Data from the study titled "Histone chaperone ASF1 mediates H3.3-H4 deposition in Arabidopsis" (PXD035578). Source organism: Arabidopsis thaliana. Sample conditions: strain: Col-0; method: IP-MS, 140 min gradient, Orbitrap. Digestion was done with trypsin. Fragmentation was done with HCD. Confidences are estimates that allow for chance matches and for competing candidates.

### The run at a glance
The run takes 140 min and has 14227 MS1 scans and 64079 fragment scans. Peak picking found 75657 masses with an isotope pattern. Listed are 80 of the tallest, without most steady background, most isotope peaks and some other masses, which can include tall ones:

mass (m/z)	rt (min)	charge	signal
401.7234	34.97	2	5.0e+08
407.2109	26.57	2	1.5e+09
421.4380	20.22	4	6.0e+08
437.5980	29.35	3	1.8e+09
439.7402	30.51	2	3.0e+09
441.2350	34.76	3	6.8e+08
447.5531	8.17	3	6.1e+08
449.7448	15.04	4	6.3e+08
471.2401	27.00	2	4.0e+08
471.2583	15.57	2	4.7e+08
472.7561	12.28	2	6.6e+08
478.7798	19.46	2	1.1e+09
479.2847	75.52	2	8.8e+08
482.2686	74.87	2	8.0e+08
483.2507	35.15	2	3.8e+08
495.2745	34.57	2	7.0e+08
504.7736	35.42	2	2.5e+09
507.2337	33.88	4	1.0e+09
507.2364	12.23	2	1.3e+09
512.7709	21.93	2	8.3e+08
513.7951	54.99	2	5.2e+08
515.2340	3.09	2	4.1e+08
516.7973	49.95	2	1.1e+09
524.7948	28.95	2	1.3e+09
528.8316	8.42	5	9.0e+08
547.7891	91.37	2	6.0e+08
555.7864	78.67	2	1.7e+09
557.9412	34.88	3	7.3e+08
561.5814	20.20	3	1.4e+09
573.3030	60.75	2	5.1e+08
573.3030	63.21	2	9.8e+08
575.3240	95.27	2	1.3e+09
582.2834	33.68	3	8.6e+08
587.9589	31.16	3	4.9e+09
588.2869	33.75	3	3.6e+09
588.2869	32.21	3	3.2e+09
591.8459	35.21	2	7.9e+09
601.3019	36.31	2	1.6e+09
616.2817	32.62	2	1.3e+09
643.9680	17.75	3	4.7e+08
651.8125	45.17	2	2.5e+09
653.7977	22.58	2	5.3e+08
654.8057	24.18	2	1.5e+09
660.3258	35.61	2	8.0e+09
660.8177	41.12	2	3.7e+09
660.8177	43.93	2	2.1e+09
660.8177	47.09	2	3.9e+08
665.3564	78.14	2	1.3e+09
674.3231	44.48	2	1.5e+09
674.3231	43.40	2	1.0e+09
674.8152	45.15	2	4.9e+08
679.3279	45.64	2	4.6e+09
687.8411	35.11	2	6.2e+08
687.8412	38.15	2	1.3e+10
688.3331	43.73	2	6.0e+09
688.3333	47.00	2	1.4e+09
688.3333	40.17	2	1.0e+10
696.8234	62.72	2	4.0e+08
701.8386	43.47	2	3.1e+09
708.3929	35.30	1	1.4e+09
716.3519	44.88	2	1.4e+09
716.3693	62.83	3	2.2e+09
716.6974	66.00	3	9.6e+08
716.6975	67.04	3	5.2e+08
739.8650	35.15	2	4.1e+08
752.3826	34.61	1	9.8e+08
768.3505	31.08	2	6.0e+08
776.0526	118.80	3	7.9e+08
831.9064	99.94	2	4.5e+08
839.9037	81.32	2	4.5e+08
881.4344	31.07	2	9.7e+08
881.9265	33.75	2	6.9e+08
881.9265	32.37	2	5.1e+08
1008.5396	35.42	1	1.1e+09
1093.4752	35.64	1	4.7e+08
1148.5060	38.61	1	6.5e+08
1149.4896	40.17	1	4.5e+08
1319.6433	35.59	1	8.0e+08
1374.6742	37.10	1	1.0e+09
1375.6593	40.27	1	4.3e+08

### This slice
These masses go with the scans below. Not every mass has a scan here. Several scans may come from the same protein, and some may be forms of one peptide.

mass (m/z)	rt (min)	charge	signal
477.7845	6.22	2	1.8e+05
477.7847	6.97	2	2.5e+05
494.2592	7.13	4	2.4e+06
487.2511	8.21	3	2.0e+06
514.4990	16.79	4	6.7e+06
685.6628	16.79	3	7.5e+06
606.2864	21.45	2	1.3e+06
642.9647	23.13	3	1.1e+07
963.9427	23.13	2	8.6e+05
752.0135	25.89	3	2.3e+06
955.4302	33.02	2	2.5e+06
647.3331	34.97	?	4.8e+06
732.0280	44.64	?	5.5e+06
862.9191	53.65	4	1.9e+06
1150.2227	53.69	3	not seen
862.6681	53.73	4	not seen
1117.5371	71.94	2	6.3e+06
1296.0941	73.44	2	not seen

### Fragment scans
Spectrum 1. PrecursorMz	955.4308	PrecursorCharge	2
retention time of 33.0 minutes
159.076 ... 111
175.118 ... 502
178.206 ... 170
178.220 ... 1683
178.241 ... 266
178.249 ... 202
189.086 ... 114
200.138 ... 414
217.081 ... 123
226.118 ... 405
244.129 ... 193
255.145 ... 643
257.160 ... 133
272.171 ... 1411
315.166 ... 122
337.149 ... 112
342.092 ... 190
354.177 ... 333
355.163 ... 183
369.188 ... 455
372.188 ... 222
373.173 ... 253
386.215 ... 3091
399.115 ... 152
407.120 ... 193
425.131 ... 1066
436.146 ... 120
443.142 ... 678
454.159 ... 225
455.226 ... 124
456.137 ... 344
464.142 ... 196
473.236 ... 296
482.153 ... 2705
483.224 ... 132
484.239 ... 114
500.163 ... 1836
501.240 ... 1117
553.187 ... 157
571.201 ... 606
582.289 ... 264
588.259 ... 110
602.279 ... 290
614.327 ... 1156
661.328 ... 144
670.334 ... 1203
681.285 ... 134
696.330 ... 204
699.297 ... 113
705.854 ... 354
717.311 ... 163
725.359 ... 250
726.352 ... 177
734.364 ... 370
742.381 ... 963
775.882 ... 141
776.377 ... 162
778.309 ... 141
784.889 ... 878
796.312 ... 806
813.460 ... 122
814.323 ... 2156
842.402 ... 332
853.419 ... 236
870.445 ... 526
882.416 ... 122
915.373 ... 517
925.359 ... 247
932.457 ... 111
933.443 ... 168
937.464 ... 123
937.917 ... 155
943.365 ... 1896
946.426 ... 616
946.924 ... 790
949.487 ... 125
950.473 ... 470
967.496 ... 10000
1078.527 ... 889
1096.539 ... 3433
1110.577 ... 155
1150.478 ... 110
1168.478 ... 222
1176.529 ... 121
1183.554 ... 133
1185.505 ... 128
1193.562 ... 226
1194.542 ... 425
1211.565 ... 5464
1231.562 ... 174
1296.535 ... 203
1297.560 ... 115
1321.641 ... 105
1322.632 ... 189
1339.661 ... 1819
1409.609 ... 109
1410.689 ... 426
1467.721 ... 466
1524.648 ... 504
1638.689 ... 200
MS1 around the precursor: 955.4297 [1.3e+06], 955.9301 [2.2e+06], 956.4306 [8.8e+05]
Labelled peaks: 159.08 -> int. TG, 175.12 -> y1, 189.09 -> int. DT-CO, 200.14 -> int. AK, 217.08 -> int. DT, 226.12 -> int. PQ, 244.13 -> int. KD, 255.15 -> y2-NH3, 257.16 -> int. GAK, 272.17 -> y2, 315.17 -> int. AKD, 337.15 -> int. EPQ-H2O, 342.09 -> b3, 354.18 -> int. PQQ, 355.16 -> int. EPQ, 369.19 -> y3-NH3, 372.19 -> int. GAKD, 373.17 -> int. KDE, 386.22 -> y3, 425.13 -> b4-H2O, 443.14 -> b4, 482.15 -> b5-H2O, 500.16 -> b5, 501.24 -> y4, 553.19 -> b6-H2O, 571.20 -> b6, 582.29 -> int. PQQLD, 614.33 -> y5, 661.33 -> y11-H2O++, 670.33 -> y11++, 681.29 -> b7-H2O, 696.33 -> int. PQQLDN, 699.30 -> b7, 705.85 -> y12++, 725.36 -> y6-NH3, 734.36 -> y13++, 742.38 -> y6, 775.88 -> y14-H2O++, 776.38 -> y14-NH3++, 784.89 -> y14++, 796.31 -> b8-H2O, 814.32 -> b8, 842.40 -> y15++, 853.42 -> y7-NH3, 870.45 -> y7, 915.37 -> a9, 925.36 -> b9-H2O, 943.37 -> b9, 946.43 -> precursor-H2O++, 946.92 -> precursor-NH3++, 949.49 -> y8-H2O, 950.47 -> y8-NH3, 967.50 -> y8, 1078.53 -> y9-H2O, 1096.54 -> y9, 1168.48 -> b11, 1193.56 -> y10-H2O, 1194.54 -> y10-NH3, 1211.57 -> y10, 1296.54 -> b12, 1321.64 -> y11-H2O, 1322.63 -> y11-NH3, 1339.66 -> y11, 1409.61 -> b13, 1410.69 -> y12, 1467.72 -> y13, 1524.65 -> b14, 1638.69 -> b15
Match: (-17.03)-QDDTGAKDEPQQLDNPR
Estimated confidence: 99%
Not ruled out: -

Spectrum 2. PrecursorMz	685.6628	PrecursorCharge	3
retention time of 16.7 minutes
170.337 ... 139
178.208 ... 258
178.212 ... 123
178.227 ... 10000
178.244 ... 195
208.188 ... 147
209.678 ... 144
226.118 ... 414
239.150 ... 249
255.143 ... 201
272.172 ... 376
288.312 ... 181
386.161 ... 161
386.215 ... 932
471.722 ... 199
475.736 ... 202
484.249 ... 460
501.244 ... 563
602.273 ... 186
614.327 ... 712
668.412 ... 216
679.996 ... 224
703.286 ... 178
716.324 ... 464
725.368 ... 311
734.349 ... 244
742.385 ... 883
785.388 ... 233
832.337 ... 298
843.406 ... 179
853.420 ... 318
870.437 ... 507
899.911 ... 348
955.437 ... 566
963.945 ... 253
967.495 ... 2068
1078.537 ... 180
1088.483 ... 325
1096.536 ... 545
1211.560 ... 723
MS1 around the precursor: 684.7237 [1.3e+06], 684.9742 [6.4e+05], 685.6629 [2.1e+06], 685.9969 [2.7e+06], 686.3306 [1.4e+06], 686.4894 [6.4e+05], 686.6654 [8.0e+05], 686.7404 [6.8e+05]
Against scan 1, this peptide measures about 145.12 Da heavier. Shared peaks include scan 1's y4, y5, y6, y7, y8, y9, y10 and y13++. Shifted by that mass: that scan's b6 to 716.32 (b7 here), b9 to 1088.48 (b10 here).
Labelled peaks: 226.12 -> int. PQ, 239.15 -> b2-H2O, 255.14 -> y2-NH3, 272.17 -> y2, 386.22 -> y3, 475.74 -> y8-NH3++, 484.25 -> y8++, 501.24 -> y4, 614.33 -> y5, 680.00 -> precursor-NH3+++, 716.32 -> b7, 725.37 -> y6-NH3, 734.35 -> y13++, 742.39 -> y6, 853.42 -> y7-NH3, 870.44 -> y7, 899.91 -> y16++, 955.44 -> y17-NH3++, 963.95 -> y17++, 967.50 -> y8, 1078.54 -> y9-H2O, 1088.48 -> b10, 1096.54 -> y9, 1211.56 -> y10
Match: KQDDTGAKDEPQQLDNPR
Estimated confidence: 99%
Not ruled out: -

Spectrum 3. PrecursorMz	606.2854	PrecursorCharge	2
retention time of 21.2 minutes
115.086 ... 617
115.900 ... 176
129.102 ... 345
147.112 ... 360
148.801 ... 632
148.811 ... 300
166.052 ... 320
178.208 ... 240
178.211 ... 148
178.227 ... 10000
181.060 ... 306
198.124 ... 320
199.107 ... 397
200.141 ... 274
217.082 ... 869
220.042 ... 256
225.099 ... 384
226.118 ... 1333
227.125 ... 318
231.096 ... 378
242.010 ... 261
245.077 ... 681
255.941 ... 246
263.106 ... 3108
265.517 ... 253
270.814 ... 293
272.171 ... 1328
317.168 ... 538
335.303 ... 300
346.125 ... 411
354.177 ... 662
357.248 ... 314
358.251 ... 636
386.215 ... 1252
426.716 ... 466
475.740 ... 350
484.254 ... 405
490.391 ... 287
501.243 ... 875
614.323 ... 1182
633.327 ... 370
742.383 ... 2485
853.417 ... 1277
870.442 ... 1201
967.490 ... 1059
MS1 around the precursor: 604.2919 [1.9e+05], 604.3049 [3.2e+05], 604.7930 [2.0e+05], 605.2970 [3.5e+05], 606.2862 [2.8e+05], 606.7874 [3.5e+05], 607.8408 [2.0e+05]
Relative to scan 2, this peptide measures about 843.41 Da lighter. The peaks in common include scan 2's y2, y3, y4, y5, y6, y7, y8 and y8++. Shifted by that mass: that scan's b10 to 245.08 (b2 here).
Labelled peaks: 217.08 -> a2, 245.08 -> b2, 272.17 -> y2, 354.18 -> int. PQQ, 386.22 -> y3, 426.72 -> y7-H2O++, 475.74 -> y8-NH3++, 484.25 -> y8++, 501.24 -> y4, 614.32 -> y5, 742.38 -> y6, 853.42 -> y7-NH3, 870.44 -> y7, 967.49 -> y8
Match: DEPQQLDNPR
Estimated confidence: 99%
Not ruled out: -

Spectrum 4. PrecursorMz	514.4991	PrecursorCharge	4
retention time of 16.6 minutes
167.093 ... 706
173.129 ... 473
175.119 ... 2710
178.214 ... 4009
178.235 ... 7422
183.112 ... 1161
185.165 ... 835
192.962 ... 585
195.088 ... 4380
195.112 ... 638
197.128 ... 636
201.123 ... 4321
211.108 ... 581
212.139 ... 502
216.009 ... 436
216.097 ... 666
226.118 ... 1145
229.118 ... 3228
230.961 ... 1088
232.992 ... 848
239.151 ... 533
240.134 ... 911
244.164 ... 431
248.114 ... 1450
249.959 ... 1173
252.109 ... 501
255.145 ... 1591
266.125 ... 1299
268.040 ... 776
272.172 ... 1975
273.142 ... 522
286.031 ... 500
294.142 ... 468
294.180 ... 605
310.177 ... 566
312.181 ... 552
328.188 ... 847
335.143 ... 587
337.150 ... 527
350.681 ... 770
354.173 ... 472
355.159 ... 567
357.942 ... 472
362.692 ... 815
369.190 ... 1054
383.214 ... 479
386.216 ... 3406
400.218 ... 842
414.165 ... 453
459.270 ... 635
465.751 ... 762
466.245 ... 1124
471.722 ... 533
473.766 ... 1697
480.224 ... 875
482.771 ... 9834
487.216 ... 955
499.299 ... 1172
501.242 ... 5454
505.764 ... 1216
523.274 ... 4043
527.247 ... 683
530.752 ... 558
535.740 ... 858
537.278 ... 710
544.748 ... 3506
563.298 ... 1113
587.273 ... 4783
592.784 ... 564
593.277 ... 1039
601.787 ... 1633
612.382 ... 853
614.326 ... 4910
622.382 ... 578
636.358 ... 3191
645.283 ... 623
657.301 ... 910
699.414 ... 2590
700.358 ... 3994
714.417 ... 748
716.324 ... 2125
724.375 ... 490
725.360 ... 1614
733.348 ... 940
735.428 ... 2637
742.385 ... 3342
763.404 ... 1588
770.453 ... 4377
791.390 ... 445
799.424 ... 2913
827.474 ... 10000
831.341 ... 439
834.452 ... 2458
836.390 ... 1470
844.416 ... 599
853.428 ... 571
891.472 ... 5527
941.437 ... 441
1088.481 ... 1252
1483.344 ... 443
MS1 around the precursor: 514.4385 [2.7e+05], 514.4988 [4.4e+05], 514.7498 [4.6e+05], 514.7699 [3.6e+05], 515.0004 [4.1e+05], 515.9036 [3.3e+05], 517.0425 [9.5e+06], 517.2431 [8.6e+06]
Same neutral mass as scan 2, in a different charge state and at about the same time. Recurring here: scan 2's b7, b10, y2, y3, y4, y5 and y6.
Labelled peaks: 175.12 -> y1, 239.15 -> b2-H2O, 240.13 -> b2-NH3, 255.15 -> y2-NH3, 272.17 -> y2, 354.17 -> b3-H2O, 355.16 -> b3-NH3, 362.69 -> y6-H2O++, 369.19 -> y3-NH3, 386.22 -> y3, 480.22 -> b9++, 487.22 -> b4, 501.24 -> y4, 535.74 -> b10-H2O++, 544.75 -> b10++, 593.28 -> b11++, 614.33 -> y5, 645.28 -> b6, 657.30 -> b12++, 716.32 -> b7, 724.38 -> y6-H2O, 725.36 -> y6-NH3, 742.39 -> y6, 844.42 -> b8, 941.44 -> b9-H2O, 1088.48 -> b10
Match: KQDDTGAKDEPQQLDNPR
Estimated confidence: 99%
Not ruled out: -
Probable co-eluting peptide: HGASIAIM(+15.99)GR, 2+, precursor 514.77. Ions: 195.09 -> b2, 266.13 -> b3, 466.25 -> b5, 537.28 -> b6, 563.30 -> y5, 834.45 -> y8, 891.47 -> y9

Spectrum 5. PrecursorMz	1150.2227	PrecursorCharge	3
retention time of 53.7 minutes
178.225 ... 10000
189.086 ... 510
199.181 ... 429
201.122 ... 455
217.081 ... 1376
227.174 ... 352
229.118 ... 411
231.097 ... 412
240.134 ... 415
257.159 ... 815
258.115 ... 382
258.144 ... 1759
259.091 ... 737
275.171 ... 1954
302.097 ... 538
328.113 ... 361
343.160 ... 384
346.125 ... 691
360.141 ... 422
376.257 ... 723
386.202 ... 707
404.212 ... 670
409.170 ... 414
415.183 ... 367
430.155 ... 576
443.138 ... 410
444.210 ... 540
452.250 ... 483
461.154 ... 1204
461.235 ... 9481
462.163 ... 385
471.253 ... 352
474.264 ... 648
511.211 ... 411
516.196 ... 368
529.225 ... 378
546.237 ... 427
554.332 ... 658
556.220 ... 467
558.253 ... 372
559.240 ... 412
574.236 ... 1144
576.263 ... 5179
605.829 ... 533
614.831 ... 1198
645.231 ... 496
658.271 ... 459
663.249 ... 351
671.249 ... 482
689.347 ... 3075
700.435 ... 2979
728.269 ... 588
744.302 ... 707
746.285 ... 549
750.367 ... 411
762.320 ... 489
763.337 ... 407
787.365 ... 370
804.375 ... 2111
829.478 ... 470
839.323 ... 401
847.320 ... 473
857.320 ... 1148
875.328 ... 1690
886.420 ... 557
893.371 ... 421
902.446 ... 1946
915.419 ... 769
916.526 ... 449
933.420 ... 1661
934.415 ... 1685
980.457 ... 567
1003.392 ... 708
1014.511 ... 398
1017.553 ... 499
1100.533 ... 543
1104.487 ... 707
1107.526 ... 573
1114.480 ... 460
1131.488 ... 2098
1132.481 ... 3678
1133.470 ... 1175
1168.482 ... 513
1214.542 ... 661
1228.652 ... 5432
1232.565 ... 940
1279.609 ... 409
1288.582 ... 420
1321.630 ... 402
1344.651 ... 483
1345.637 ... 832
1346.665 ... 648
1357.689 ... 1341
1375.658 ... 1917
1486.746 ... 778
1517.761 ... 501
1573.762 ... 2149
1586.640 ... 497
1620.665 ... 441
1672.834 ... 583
Labelled peaks: 189.09 -> a2, 217.08 -> b2, 328.11 -> int. SEE-H2O, 343.16 -> int. PSAS, 346.13 -> int. SEE, 360.14 -> int. TEE, 376.26 -> y3, 415.18 -> int. TSEP, 516.20 -> b5-H2O, 529.23 -> int. PNTSE, 554.33 -> int. PQVTK, 605.83 -> y11-H2O++, 614.83 -> y11++, 645.23 -> b6-H2O, 663.25 -> b6, 700.44 -> y6, 744.30 -> b7-H2O, 750.37 -> b15-H2O++, 762.32 -> b7, 829.48 -> y7, 916.53 -> y8, 1017.55 -> y9, 1214.54 -> b12-H2O, 1228.65 -> y11, 1232.57 -> b12, 1279.61 -> y24++, 1345.64 -> b13, 1357.69 -> y12, 1486.75 -> y13, 1517.76 -> b15, 1573.76 -> y14, 1672.83 -> y15
Match: ESSTEEVKPSASIATEEVSEEPNTSEPQVTKK via the M+1 peak
Estimated confidence: 99%
Not ruled out: -

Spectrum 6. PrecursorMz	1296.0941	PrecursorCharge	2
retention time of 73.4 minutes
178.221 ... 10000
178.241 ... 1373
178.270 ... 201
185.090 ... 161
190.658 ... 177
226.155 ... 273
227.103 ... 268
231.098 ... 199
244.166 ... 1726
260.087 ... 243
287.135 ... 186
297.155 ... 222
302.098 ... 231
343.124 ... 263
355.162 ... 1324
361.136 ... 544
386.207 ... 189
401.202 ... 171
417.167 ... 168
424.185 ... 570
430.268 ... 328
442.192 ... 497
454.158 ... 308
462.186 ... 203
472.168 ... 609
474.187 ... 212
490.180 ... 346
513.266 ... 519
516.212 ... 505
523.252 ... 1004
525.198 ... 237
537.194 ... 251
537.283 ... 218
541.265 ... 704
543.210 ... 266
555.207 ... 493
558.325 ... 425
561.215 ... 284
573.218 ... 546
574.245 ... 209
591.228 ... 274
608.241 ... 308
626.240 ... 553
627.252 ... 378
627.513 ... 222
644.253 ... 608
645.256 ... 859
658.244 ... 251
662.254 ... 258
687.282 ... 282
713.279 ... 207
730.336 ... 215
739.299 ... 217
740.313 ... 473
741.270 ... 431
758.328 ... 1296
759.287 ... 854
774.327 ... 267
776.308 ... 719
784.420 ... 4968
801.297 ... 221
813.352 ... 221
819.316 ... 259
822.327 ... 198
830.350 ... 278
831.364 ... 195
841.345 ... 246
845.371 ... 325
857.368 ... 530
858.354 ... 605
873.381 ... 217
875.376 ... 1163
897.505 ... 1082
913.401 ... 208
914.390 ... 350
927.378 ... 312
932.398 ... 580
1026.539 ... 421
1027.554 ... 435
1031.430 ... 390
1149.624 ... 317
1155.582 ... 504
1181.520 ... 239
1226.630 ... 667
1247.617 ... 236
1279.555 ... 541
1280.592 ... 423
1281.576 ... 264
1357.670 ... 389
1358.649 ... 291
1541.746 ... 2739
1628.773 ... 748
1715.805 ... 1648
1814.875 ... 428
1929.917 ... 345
Labelled peaks: 185.09 -> int. SP, 226.16 -> y2-H2O, 227.10 -> int. PE, 231.10 -> int. ET, 244.17 -> y2, 260.09 -> int. SGD, 287.14 -> int. TAN, 302.10 -> int. GDE, 343.12 -> b4-H2O, 355.16 -> int. PEQ, 361.14 -> b4, 430.27 -> y4, 442.19 -> int. PEQS, 462.19 -> a5, 472.17 -> b5-H2O, 490.18 -> b5, 516.21 -> int. PSMAE, 541.27 -> int. PEQSV, 558.33 -> y5, 573.22 -> b6-H2O, 591.23 -> b6, 644.25 -> b7-H2O, 645.26 -> int. PSMAEE, 662.25 -> b7, 759.29 -> b8-NH3, 776.31 -> b8, 784.42 -> y7, 857.37 -> b9-H2O, 858.35 -> b9-NH3, 875.38 -> b9, 897.51 -> y8, 1026.54 -> y9, 1031.43 -> b11-H2O, 1155.58 -> y10, 1226.63 -> y11, 1357.67 -> y12, 1541.75 -> y14, 1628.77 -> y15, 1715.81 -> y16, 1814.88 -> y17
Match: TSGDETANVSSPSMAEELPEQSVPK via the M+1 peak
Estimated confidence: 99%
Not ruled out: -

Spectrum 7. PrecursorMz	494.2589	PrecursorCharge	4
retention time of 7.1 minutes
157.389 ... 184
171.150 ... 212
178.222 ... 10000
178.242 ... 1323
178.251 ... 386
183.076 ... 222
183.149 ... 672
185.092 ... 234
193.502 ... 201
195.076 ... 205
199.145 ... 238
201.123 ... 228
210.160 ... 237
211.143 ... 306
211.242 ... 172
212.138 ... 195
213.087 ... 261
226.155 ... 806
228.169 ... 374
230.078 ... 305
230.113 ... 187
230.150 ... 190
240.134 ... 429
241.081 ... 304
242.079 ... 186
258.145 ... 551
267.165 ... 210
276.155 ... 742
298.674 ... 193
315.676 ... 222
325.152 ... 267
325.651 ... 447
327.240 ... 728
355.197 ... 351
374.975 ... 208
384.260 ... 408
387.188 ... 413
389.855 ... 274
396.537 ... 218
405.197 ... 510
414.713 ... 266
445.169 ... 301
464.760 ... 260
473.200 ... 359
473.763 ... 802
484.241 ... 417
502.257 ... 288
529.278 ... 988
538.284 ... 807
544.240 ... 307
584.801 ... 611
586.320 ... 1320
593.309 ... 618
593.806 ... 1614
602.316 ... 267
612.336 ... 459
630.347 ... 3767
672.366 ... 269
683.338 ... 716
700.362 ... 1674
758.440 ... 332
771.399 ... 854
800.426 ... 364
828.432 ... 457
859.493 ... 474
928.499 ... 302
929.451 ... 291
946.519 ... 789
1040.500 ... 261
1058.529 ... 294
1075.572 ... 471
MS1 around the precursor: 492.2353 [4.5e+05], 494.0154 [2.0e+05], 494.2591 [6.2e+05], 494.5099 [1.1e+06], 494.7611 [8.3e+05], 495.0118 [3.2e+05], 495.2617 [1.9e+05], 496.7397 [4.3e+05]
Labelled peaks: 171.15 -> int. VV-CO, 199.15 -> int. VV, 210.16 -> b2-H2O, 211.14 -> b2-NH3, 212.14 -> int. TK-H2O, 226.16 -> int. KP, 228.17 -> b2, 230.08 -> int. DN, 230.15 -> int. TK, 258.15 -> y2-H2O, 276.16 -> y2, 315.68 -> y5++, 327.24 -> b3, 355.20 -> int. PKE, 384.26 -> b4, 387.19 -> y3-H2O, 405.20 -> y3, 464.76 -> y8-H2O++, 473.76 -> y8++, 484.24 -> int. PKEE, 529.28 -> y9-H2O++, 538.28 -> y9++, 586.32 -> b6, 593.31 -> y10-H2O++, 593.81 -> y10-NH3++, 602.32 -> y10++, 612.34 -> y5-H2O, 630.35 -> y5, 672.37 -> a7, 683.34 -> b7-NH3, 700.36 -> b7, 758.44 -> y6, 771.40 -> b8, 859.49 -> y7, 946.52 -> y8, 1058.53 -> y9-NH3, 1075.57 -> y9
Match: KVVGSDNAQESTKPKEEK
Estimated confidence: 99%
Not ruled out: -

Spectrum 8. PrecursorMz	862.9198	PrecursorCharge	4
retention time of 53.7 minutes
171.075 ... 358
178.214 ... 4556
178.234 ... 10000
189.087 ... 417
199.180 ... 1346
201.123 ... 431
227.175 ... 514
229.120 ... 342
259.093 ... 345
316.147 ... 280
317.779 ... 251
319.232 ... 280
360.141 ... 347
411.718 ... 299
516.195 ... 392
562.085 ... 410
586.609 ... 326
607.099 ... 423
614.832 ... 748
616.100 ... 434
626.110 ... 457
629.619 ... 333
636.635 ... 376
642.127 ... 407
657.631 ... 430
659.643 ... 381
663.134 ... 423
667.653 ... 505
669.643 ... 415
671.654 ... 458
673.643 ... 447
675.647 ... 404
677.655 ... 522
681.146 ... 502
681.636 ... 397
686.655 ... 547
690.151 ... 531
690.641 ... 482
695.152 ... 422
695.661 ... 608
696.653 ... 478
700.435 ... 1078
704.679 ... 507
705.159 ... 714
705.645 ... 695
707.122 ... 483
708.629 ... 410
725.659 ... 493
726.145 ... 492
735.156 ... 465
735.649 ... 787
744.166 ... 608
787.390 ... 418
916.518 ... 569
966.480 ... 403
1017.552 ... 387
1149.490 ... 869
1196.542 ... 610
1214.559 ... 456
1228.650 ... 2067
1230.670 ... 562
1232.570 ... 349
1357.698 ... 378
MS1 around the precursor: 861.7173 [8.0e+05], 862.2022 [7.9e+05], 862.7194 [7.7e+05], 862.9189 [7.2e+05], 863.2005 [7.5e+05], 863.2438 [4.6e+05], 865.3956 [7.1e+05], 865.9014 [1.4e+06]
Labelled peaks: 189.09 -> a2, 516.20 -> b5-H2O, 614.83 -> y11++, 700.44 -> y6, 787.39 -> y14++, 916.52 -> y8, 1017.55 -> y9, 1214.56 -> b12-H2O, 1228.65 -> y11, 1232.57 -> b12, 1357.70 -> y12
Match: ESSTEEVKPSASIATEEVSEEPNTSEPQVTKK via the M+1 peak
Estimated confidence: 60%
Not ruled out: -

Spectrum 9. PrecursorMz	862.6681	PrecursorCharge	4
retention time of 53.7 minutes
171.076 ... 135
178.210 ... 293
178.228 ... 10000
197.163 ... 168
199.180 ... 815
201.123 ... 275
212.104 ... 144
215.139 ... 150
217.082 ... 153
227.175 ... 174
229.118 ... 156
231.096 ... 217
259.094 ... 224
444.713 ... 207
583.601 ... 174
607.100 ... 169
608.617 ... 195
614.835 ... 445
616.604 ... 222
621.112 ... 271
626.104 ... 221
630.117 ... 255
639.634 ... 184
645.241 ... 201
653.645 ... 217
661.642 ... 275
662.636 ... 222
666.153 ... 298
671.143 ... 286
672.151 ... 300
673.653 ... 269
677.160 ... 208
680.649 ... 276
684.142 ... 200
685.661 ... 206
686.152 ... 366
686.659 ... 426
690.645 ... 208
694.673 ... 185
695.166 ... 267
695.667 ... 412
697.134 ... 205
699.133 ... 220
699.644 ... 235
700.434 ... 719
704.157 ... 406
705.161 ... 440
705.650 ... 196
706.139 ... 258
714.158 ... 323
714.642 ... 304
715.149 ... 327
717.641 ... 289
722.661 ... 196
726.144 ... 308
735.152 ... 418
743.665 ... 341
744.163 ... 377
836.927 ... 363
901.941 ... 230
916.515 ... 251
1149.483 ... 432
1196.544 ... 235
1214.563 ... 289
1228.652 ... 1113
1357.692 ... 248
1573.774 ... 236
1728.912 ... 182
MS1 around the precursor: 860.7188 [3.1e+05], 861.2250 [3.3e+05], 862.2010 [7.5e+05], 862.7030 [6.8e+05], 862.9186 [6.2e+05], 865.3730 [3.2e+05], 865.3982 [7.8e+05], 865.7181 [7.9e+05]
Labelled peaks: 217.08 -> b2, 614.84 -> y11++, 645.24 -> b6-H2O, 700.43 -> y6, 836.93 -> y15++, 916.52 -> y8, 1214.56 -> b12-H2O, 1228.65 -> y11, 1357.69 -> y12, 1573.77 -> y14
Match: ESSTEEVKPSASIATEEVSEEPNTSEPQVTKK
Estimated confidence: 60%
Not ruled out: -

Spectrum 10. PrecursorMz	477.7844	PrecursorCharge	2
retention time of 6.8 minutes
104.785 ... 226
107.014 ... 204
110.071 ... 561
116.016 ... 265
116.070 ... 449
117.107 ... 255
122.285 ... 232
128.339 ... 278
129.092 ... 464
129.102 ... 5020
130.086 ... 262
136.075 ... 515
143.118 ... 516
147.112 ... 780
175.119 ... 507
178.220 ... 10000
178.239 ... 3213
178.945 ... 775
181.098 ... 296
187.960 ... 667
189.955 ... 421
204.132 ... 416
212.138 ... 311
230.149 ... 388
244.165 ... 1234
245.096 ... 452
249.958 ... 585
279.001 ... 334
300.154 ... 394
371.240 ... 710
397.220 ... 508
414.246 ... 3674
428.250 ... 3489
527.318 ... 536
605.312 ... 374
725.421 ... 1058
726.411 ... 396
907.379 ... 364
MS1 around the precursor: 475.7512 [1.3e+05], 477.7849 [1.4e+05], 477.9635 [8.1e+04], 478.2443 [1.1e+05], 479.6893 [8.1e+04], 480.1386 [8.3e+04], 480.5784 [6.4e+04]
Labelled peaks: 129.10 -> y1-H2O, 130.09 -> y1-NH3, 147.11 -> y1, 212.14 -> b2-H2O, 230.15 -> b2, 428.25 -> b4, 527.32 -> b5, 725.42 -> y7
Match: TKPTVPPSK
Estimated confidence: 95%
Not ruled out: -

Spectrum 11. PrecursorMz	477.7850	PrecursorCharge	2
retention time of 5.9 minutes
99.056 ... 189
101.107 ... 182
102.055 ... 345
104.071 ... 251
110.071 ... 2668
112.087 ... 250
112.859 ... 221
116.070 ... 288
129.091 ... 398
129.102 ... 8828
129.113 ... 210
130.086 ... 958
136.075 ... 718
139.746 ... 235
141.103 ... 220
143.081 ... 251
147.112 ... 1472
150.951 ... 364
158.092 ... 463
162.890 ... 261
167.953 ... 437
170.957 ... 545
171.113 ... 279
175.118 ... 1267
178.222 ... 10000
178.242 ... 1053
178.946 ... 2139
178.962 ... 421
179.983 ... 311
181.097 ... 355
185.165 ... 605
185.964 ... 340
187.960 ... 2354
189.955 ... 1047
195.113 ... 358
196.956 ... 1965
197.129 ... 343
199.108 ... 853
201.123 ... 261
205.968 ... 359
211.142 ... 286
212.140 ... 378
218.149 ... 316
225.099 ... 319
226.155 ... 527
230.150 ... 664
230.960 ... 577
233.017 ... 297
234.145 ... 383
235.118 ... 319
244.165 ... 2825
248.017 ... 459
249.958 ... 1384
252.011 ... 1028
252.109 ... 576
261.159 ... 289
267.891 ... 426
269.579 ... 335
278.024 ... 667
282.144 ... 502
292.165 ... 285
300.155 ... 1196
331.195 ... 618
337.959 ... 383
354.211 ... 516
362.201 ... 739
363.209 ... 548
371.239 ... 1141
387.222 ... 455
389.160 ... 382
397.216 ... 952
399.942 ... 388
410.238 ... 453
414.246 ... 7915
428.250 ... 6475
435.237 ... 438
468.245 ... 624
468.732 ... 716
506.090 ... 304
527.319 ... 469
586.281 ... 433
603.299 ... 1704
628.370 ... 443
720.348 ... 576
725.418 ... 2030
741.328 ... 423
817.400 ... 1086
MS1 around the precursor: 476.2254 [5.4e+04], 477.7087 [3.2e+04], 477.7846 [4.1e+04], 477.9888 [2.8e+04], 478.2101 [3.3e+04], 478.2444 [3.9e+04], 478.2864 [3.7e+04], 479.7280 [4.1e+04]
The same precursor as scan 10. Shared peaks include scan 10's b2, b4, b5, y1 and y7.
Labelled peaks: 101.11 -> K immonium, 129.10 -> y1-H2O, 130.09 -> y1-NH3, 147.11 -> y1, 212.14 -> b2-H2O, 230.15 -> b2, 234.15 -> y2, 331.20 -> y3, 354.21 -> y7-H2O++, 363.21 -> y7++, 410.24 -> b4-H2O, 428.25 -> b4, 527.32 -> b5, 628.37 -> y6, 725.42 -> y7
Match: TKPTVPPSK
Estimated confidence: 99%
Not ruled out: -

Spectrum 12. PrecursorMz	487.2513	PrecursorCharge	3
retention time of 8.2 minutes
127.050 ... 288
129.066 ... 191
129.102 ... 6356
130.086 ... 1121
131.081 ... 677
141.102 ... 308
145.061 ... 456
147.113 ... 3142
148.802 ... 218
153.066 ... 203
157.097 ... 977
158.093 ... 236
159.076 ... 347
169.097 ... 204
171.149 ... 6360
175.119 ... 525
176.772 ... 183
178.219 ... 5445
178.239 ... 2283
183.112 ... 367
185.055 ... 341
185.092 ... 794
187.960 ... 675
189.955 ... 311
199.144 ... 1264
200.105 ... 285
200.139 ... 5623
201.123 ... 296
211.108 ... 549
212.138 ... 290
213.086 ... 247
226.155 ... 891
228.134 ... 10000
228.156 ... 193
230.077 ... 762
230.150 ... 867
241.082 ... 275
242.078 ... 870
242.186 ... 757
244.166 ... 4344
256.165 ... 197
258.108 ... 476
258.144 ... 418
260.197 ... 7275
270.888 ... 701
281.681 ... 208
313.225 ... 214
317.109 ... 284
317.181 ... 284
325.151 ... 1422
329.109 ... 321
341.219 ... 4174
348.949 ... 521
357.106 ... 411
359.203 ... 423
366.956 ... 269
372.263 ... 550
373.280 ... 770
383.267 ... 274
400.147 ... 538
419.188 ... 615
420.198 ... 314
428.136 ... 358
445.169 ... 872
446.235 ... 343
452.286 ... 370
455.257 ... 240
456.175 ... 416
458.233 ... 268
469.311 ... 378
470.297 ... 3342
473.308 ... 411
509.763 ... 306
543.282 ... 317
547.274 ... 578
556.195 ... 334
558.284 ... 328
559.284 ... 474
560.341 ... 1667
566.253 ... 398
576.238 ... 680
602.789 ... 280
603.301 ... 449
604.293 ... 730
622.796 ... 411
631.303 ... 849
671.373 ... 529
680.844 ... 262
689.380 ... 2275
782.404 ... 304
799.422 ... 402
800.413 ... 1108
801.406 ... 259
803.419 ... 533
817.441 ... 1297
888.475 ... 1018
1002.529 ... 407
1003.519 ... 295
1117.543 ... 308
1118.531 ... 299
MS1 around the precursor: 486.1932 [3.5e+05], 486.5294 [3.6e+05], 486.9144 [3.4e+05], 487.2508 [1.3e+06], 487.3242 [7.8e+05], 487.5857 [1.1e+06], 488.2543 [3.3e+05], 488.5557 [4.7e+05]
Labelled peaks: 129.10 -> y1-H2O, 130.09 -> y1-NH3, 147.11 -> y1, 171.15 -> a2, 199.14 -> b2, 226.16 -> y2-H2O, 228.16 -> y4-H2O++, 244.17 -> y2, 256.17 -> b3, 317.11 -> int. SDN, 317.18 -> int. STK, 372.26 -> y3, 458.23 -> b5, 473.31 -> y4, 559.28 -> y10++, 560.34 -> y5, 602.79 -> y11++, 622.80 -> y12-NH3++, 631.30 -> y12++, 671.37 -> y6-H2O, 680.84 -> y13++, 689.38 -> y6, 799.42 -> y7-H2O, 800.41 -> y7-NH3, 817.44 -> y7, 888.48 -> y8, 1002.53 -> y9, 1117.54 -> y10
Match: VVGSDNAQESTKPK
Estimated confidence: 99%
Not ruled out: -

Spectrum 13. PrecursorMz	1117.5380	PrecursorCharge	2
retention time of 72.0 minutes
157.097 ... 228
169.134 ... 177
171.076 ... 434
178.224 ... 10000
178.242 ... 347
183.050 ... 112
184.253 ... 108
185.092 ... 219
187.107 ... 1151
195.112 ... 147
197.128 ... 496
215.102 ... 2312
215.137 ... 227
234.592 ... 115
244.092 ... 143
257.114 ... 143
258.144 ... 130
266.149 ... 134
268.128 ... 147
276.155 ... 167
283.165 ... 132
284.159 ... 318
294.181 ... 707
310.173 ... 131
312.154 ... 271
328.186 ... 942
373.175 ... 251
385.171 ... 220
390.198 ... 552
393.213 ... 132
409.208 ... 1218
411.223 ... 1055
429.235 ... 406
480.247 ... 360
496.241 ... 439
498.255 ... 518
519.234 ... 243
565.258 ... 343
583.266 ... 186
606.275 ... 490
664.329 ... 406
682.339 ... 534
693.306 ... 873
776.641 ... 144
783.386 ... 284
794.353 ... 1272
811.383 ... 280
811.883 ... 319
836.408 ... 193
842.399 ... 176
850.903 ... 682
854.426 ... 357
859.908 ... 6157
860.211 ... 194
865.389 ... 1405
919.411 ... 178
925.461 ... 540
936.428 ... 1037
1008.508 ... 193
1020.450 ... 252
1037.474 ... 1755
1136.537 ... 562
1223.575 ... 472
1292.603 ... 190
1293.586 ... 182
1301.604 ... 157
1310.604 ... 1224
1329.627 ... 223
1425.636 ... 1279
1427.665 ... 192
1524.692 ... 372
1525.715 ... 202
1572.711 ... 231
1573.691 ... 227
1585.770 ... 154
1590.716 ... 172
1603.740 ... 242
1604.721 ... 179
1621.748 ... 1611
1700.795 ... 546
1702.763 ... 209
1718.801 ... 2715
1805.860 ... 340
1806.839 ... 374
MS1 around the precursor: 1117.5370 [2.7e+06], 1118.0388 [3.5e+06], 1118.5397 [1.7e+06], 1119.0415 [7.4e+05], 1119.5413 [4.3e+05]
Labelled peaks: 157.10 -> int. SP-CO, 169.13 -> int. PV-CO, 185.09 -> int. SP, 187.11 -> a2, 195.11 -> int. PP, 197.13 -> int. PV, 215.10 -> b2, 215.14 -> int. LT, 244.09 -> int. EN, 258.14 -> y2-H2O, 276.16 -> y2, 294.18 -> int. PPV, 310.17 -> b3-H2O, 312.15 -> int. PVD, 328.19 -> b3, 373.18 -> y3-NH3, 390.20 -> y3, 409.21 -> int. PPVD, 411.22 -> b4-H2O, 429.24 -> b4, 496.24 -> int. PPVDS, 498.26 -> b5-H2O, 519.23 -> y4, 606.28 -> y5, 693.31 -> y6, 794.35 -> y7, 811.38 -> y16++, 811.88 -> y16++ M+1, 850.90 -> y17-H2O++, 859.91 -> y17++, 865.39 -> y8, 919.41 -> y9-NH3, 936.43 -> y9, 1020.45 -> y10-NH3, 1037.47 -> y10, 1136.54 -> y11, 1223.58 -> y12, 1292.60 -> y13-H2O, 1293.59 -> y13-NH3, 1310.60 -> y13, 1425.64 -> y14, 1524.69 -> y15, 1603.74 -> y16-H2O, 1604.72 -> y16-NH3, 1621.75 -> y16, 1700.80 -> y17-H2O, 1718.80 -> y17, 1805.86 -> y18
Match: DVLTSPPVDSSVTAATSSENEK
Estimated confidence: 99%
Not ruled out: -

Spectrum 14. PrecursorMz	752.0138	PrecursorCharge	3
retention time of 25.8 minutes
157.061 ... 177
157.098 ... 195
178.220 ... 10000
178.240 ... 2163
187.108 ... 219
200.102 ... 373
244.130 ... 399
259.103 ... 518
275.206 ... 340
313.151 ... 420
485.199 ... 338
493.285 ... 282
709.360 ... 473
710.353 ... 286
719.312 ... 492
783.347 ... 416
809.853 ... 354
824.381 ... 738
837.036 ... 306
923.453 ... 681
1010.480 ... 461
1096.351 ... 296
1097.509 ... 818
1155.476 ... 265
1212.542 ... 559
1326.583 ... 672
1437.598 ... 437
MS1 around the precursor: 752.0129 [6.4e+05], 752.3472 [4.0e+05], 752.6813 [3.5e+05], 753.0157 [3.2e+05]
Labelled peaks: 244.13 -> b3, 259.10 -> int. SNG, 275.21 -> y2, 313.15 -> b4-H2O, 485.20 -> b6-NH3, 493.29 -> y4, 709.36 -> y6, 719.31 -> y13-NH3++, 783.35 -> y14-NH3++, 824.38 -> y7, 923.45 -> y8, 1010.48 -> y9, 1097.51 -> y10, 1212.54 -> y11, 1326.58 -> y12, 1437.60 -> y13-NH3
Match: SGVSNGVAQQNDSSVDTDSMKK
Estimated confidence: 90%
Not ruled out: -

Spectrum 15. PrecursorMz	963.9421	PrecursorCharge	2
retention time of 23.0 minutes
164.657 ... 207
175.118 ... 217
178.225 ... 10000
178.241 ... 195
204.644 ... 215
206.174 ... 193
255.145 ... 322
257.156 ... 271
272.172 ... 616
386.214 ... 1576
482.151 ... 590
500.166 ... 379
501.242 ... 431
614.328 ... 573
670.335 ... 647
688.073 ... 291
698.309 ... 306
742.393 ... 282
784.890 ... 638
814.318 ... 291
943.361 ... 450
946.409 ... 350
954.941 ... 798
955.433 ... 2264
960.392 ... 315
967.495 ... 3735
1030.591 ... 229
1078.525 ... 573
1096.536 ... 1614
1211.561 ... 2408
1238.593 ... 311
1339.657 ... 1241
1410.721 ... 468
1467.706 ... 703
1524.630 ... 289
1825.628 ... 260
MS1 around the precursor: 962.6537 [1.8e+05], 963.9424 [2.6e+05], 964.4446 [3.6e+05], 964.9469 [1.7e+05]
Relative to scan 1, the neutral mass is about 17.02 Da heavier. Shared peaks include scan 1's y6, y8, y9, y10, y11, y11++, y13 and y14++. Shifted by that mass: that scan's b9 to 960.39.
Labelled peaks: 175.12 -> y1, 255.15 -> y2-NH3, 272.17 -> y2, 386.21 -> y3, 500.17 -> b5-NH3, 501.24 -> y4, 614.33 -> y5, 670.34 -> y11++, 698.31 -> b7-H2O, 742.39 -> y6, 784.89 -> y14++, 814.32 -> b8-NH3, 943.36 -> b9-NH3, 954.94 -> precursor-H2O++, 955.43 -> precursor-NH3++, 960.39 -> b9, 967.50 -> y8, 1078.53 -> y9-H2O, 1096.54 -> y9, 1211.56 -> y10, 1339.66 -> y11, 1467.71 -> y13, 1524.63 -> b14-NH3
Match: QDDTGAKDEPQQLDNPR
Estimated confidence: 99%
Not ruled out: -

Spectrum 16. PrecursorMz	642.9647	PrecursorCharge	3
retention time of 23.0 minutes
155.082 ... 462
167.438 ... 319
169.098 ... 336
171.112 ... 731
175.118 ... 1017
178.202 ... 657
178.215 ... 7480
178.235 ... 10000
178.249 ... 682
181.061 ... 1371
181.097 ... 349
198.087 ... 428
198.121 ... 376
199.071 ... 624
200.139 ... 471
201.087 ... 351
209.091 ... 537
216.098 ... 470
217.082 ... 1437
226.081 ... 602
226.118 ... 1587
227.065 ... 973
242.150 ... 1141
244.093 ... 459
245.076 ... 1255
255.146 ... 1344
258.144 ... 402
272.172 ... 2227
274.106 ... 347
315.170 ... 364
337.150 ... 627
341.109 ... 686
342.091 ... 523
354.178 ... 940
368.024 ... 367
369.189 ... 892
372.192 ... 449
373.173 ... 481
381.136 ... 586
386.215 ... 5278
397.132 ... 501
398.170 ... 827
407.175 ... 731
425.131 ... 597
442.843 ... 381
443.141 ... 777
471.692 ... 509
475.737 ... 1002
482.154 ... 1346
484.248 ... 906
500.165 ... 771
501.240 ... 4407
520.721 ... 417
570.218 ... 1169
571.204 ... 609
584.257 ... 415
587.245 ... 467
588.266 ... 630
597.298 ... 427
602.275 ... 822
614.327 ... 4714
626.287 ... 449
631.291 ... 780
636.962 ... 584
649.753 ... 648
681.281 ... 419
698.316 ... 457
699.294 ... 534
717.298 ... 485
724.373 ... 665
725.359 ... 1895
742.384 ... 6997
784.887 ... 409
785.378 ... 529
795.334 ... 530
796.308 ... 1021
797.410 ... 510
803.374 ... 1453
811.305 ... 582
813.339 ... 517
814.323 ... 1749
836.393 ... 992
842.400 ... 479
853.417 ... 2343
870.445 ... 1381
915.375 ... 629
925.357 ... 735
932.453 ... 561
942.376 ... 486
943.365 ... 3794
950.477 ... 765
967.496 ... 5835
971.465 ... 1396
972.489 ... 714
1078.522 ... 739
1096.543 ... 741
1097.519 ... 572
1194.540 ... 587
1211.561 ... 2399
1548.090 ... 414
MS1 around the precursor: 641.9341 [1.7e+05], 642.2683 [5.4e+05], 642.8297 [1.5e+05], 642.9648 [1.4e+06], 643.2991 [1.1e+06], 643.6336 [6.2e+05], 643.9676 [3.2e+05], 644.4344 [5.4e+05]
Same neutral mass as scan 15, in a different charge state and at about the same time. Recurring here: scan 15's y3, y4, y5, y6, y8, y9, y10 and y14++.
Labelled peaks: 175.12 -> y1, 199.07 -> int. DT-H2O, 200.14 -> int. AK, 216.10 -> a2, 217.08 -> int. DT, 226.08 -> b2-H2O, 226.12 -> int. PQ, 227.07 -> b2-NH3, 242.15 -> int. QL, 244.09 -> b2, 245.08 -> int. DE, 255.15 -> y2-NH3, 272.17 -> y2, 341.11 -> b3-H2O, 342.09 -> b3-NH3, 354.18 -> int. PQQ, 369.19 -> y3-NH3, 373.17 -> int. KDE, 386.22 -> y3, 407.18 -> b8-H2O++, 443.14 -> b4-NH3, 471.69 -> b9-H2O++, 475.74 -> y8-NH3++, 484.25 -> y8++, 500.17 -> b5-NH3, 501.24 -> y4, 570.22 -> b6-H2O, 571.20 -> b6-NH3, 597.30 -> y5-NH3, 614.33 -> y5, 636.96 -> precursor-H2O+++, 698.32 -> b7-H2O, 699.29 -> b7-NH3, 724.37 -> y6-H2O, 725.36 -> y6-NH3, 742.38 -> y6, 784.89 -> y14++, 813.34 -> b8-H2O, 814.32 -> b8-NH3, 842.40 -> y15++, 853.42 -> y7-NH3, 870.45 -> y7, 942.38 -> b9-H2O, 943.37 -> b9-NH3, 950.48 -> y8-NH3, 967.50 -> y8, 1078.52 -> y9-H2O, 1096.54 -> y9, 1194.54 -> y10-NH3, 1211.56 -> y10
Match: QDDTGAKDEPQQLDNPR
Estimated confidence: 99%
Not ruled out: -

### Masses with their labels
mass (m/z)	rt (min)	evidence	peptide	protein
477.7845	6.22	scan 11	TKPTVPPSK	PDS5C
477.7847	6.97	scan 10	TKPTVPPSK	PDS5C
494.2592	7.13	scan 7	KVVGSDNAQESTKPKEEK	PDS5C
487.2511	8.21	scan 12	VVGSDNAQESTKPK	PDS5C
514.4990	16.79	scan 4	KQDDTGAKDEPQQLDNPR	PDS5C
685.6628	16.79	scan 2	KQDDTGAKDEPQQLDNPR	PDS5C
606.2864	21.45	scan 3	DEPQQLDNPR	PDS5C
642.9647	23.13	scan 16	QDDTGAKDEPQQLDNPR	PDS5C
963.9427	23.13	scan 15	QDDTGAKDEPQQLDNPR	PDS5C
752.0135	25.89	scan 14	SGVSNGVAQQNDSSVDTDSMKK	PDS5C
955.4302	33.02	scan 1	(-17.03)-QDDTGAKDEPQQLDNPR	PDS5C
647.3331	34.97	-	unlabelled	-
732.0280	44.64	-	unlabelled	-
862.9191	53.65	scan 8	ESSTEEVKPSASIATEEVSEEPNTSEPQVTKK via the M+1 peak (uncertain)	PDS5C, if the peptide is right
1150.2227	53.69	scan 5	ESSTEEVKPSASIATEEVSEEPNTSEPQVTKK via the M+1 peak	PDS5C
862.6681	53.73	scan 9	ESSTEEVKPSASIATEEVSEEPNTSEPQVTKK (uncertain)	PDS5C, if the peptide is right
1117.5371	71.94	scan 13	DVLTSPPVDSSVTAATSSENEK	PDS5C
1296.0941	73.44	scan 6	TSGDETANVSSPSMAEELPEQSVPK via the M+1 peak	PDS5C

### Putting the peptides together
- Scans 1, 2, 3, 4, 5, 6, 7, 10, 11, 12, 13, 14, 15 and 16: 10 peptides of Sister chromatid cohesion protein PDS5 homolog C (PDS5C, Q8GUP3). These scans cover residues 303-341, 394-415, 426-450, 459-490, 501-509 and 524-541 of its 873 residues. Scans 8 and 9 may belong here too.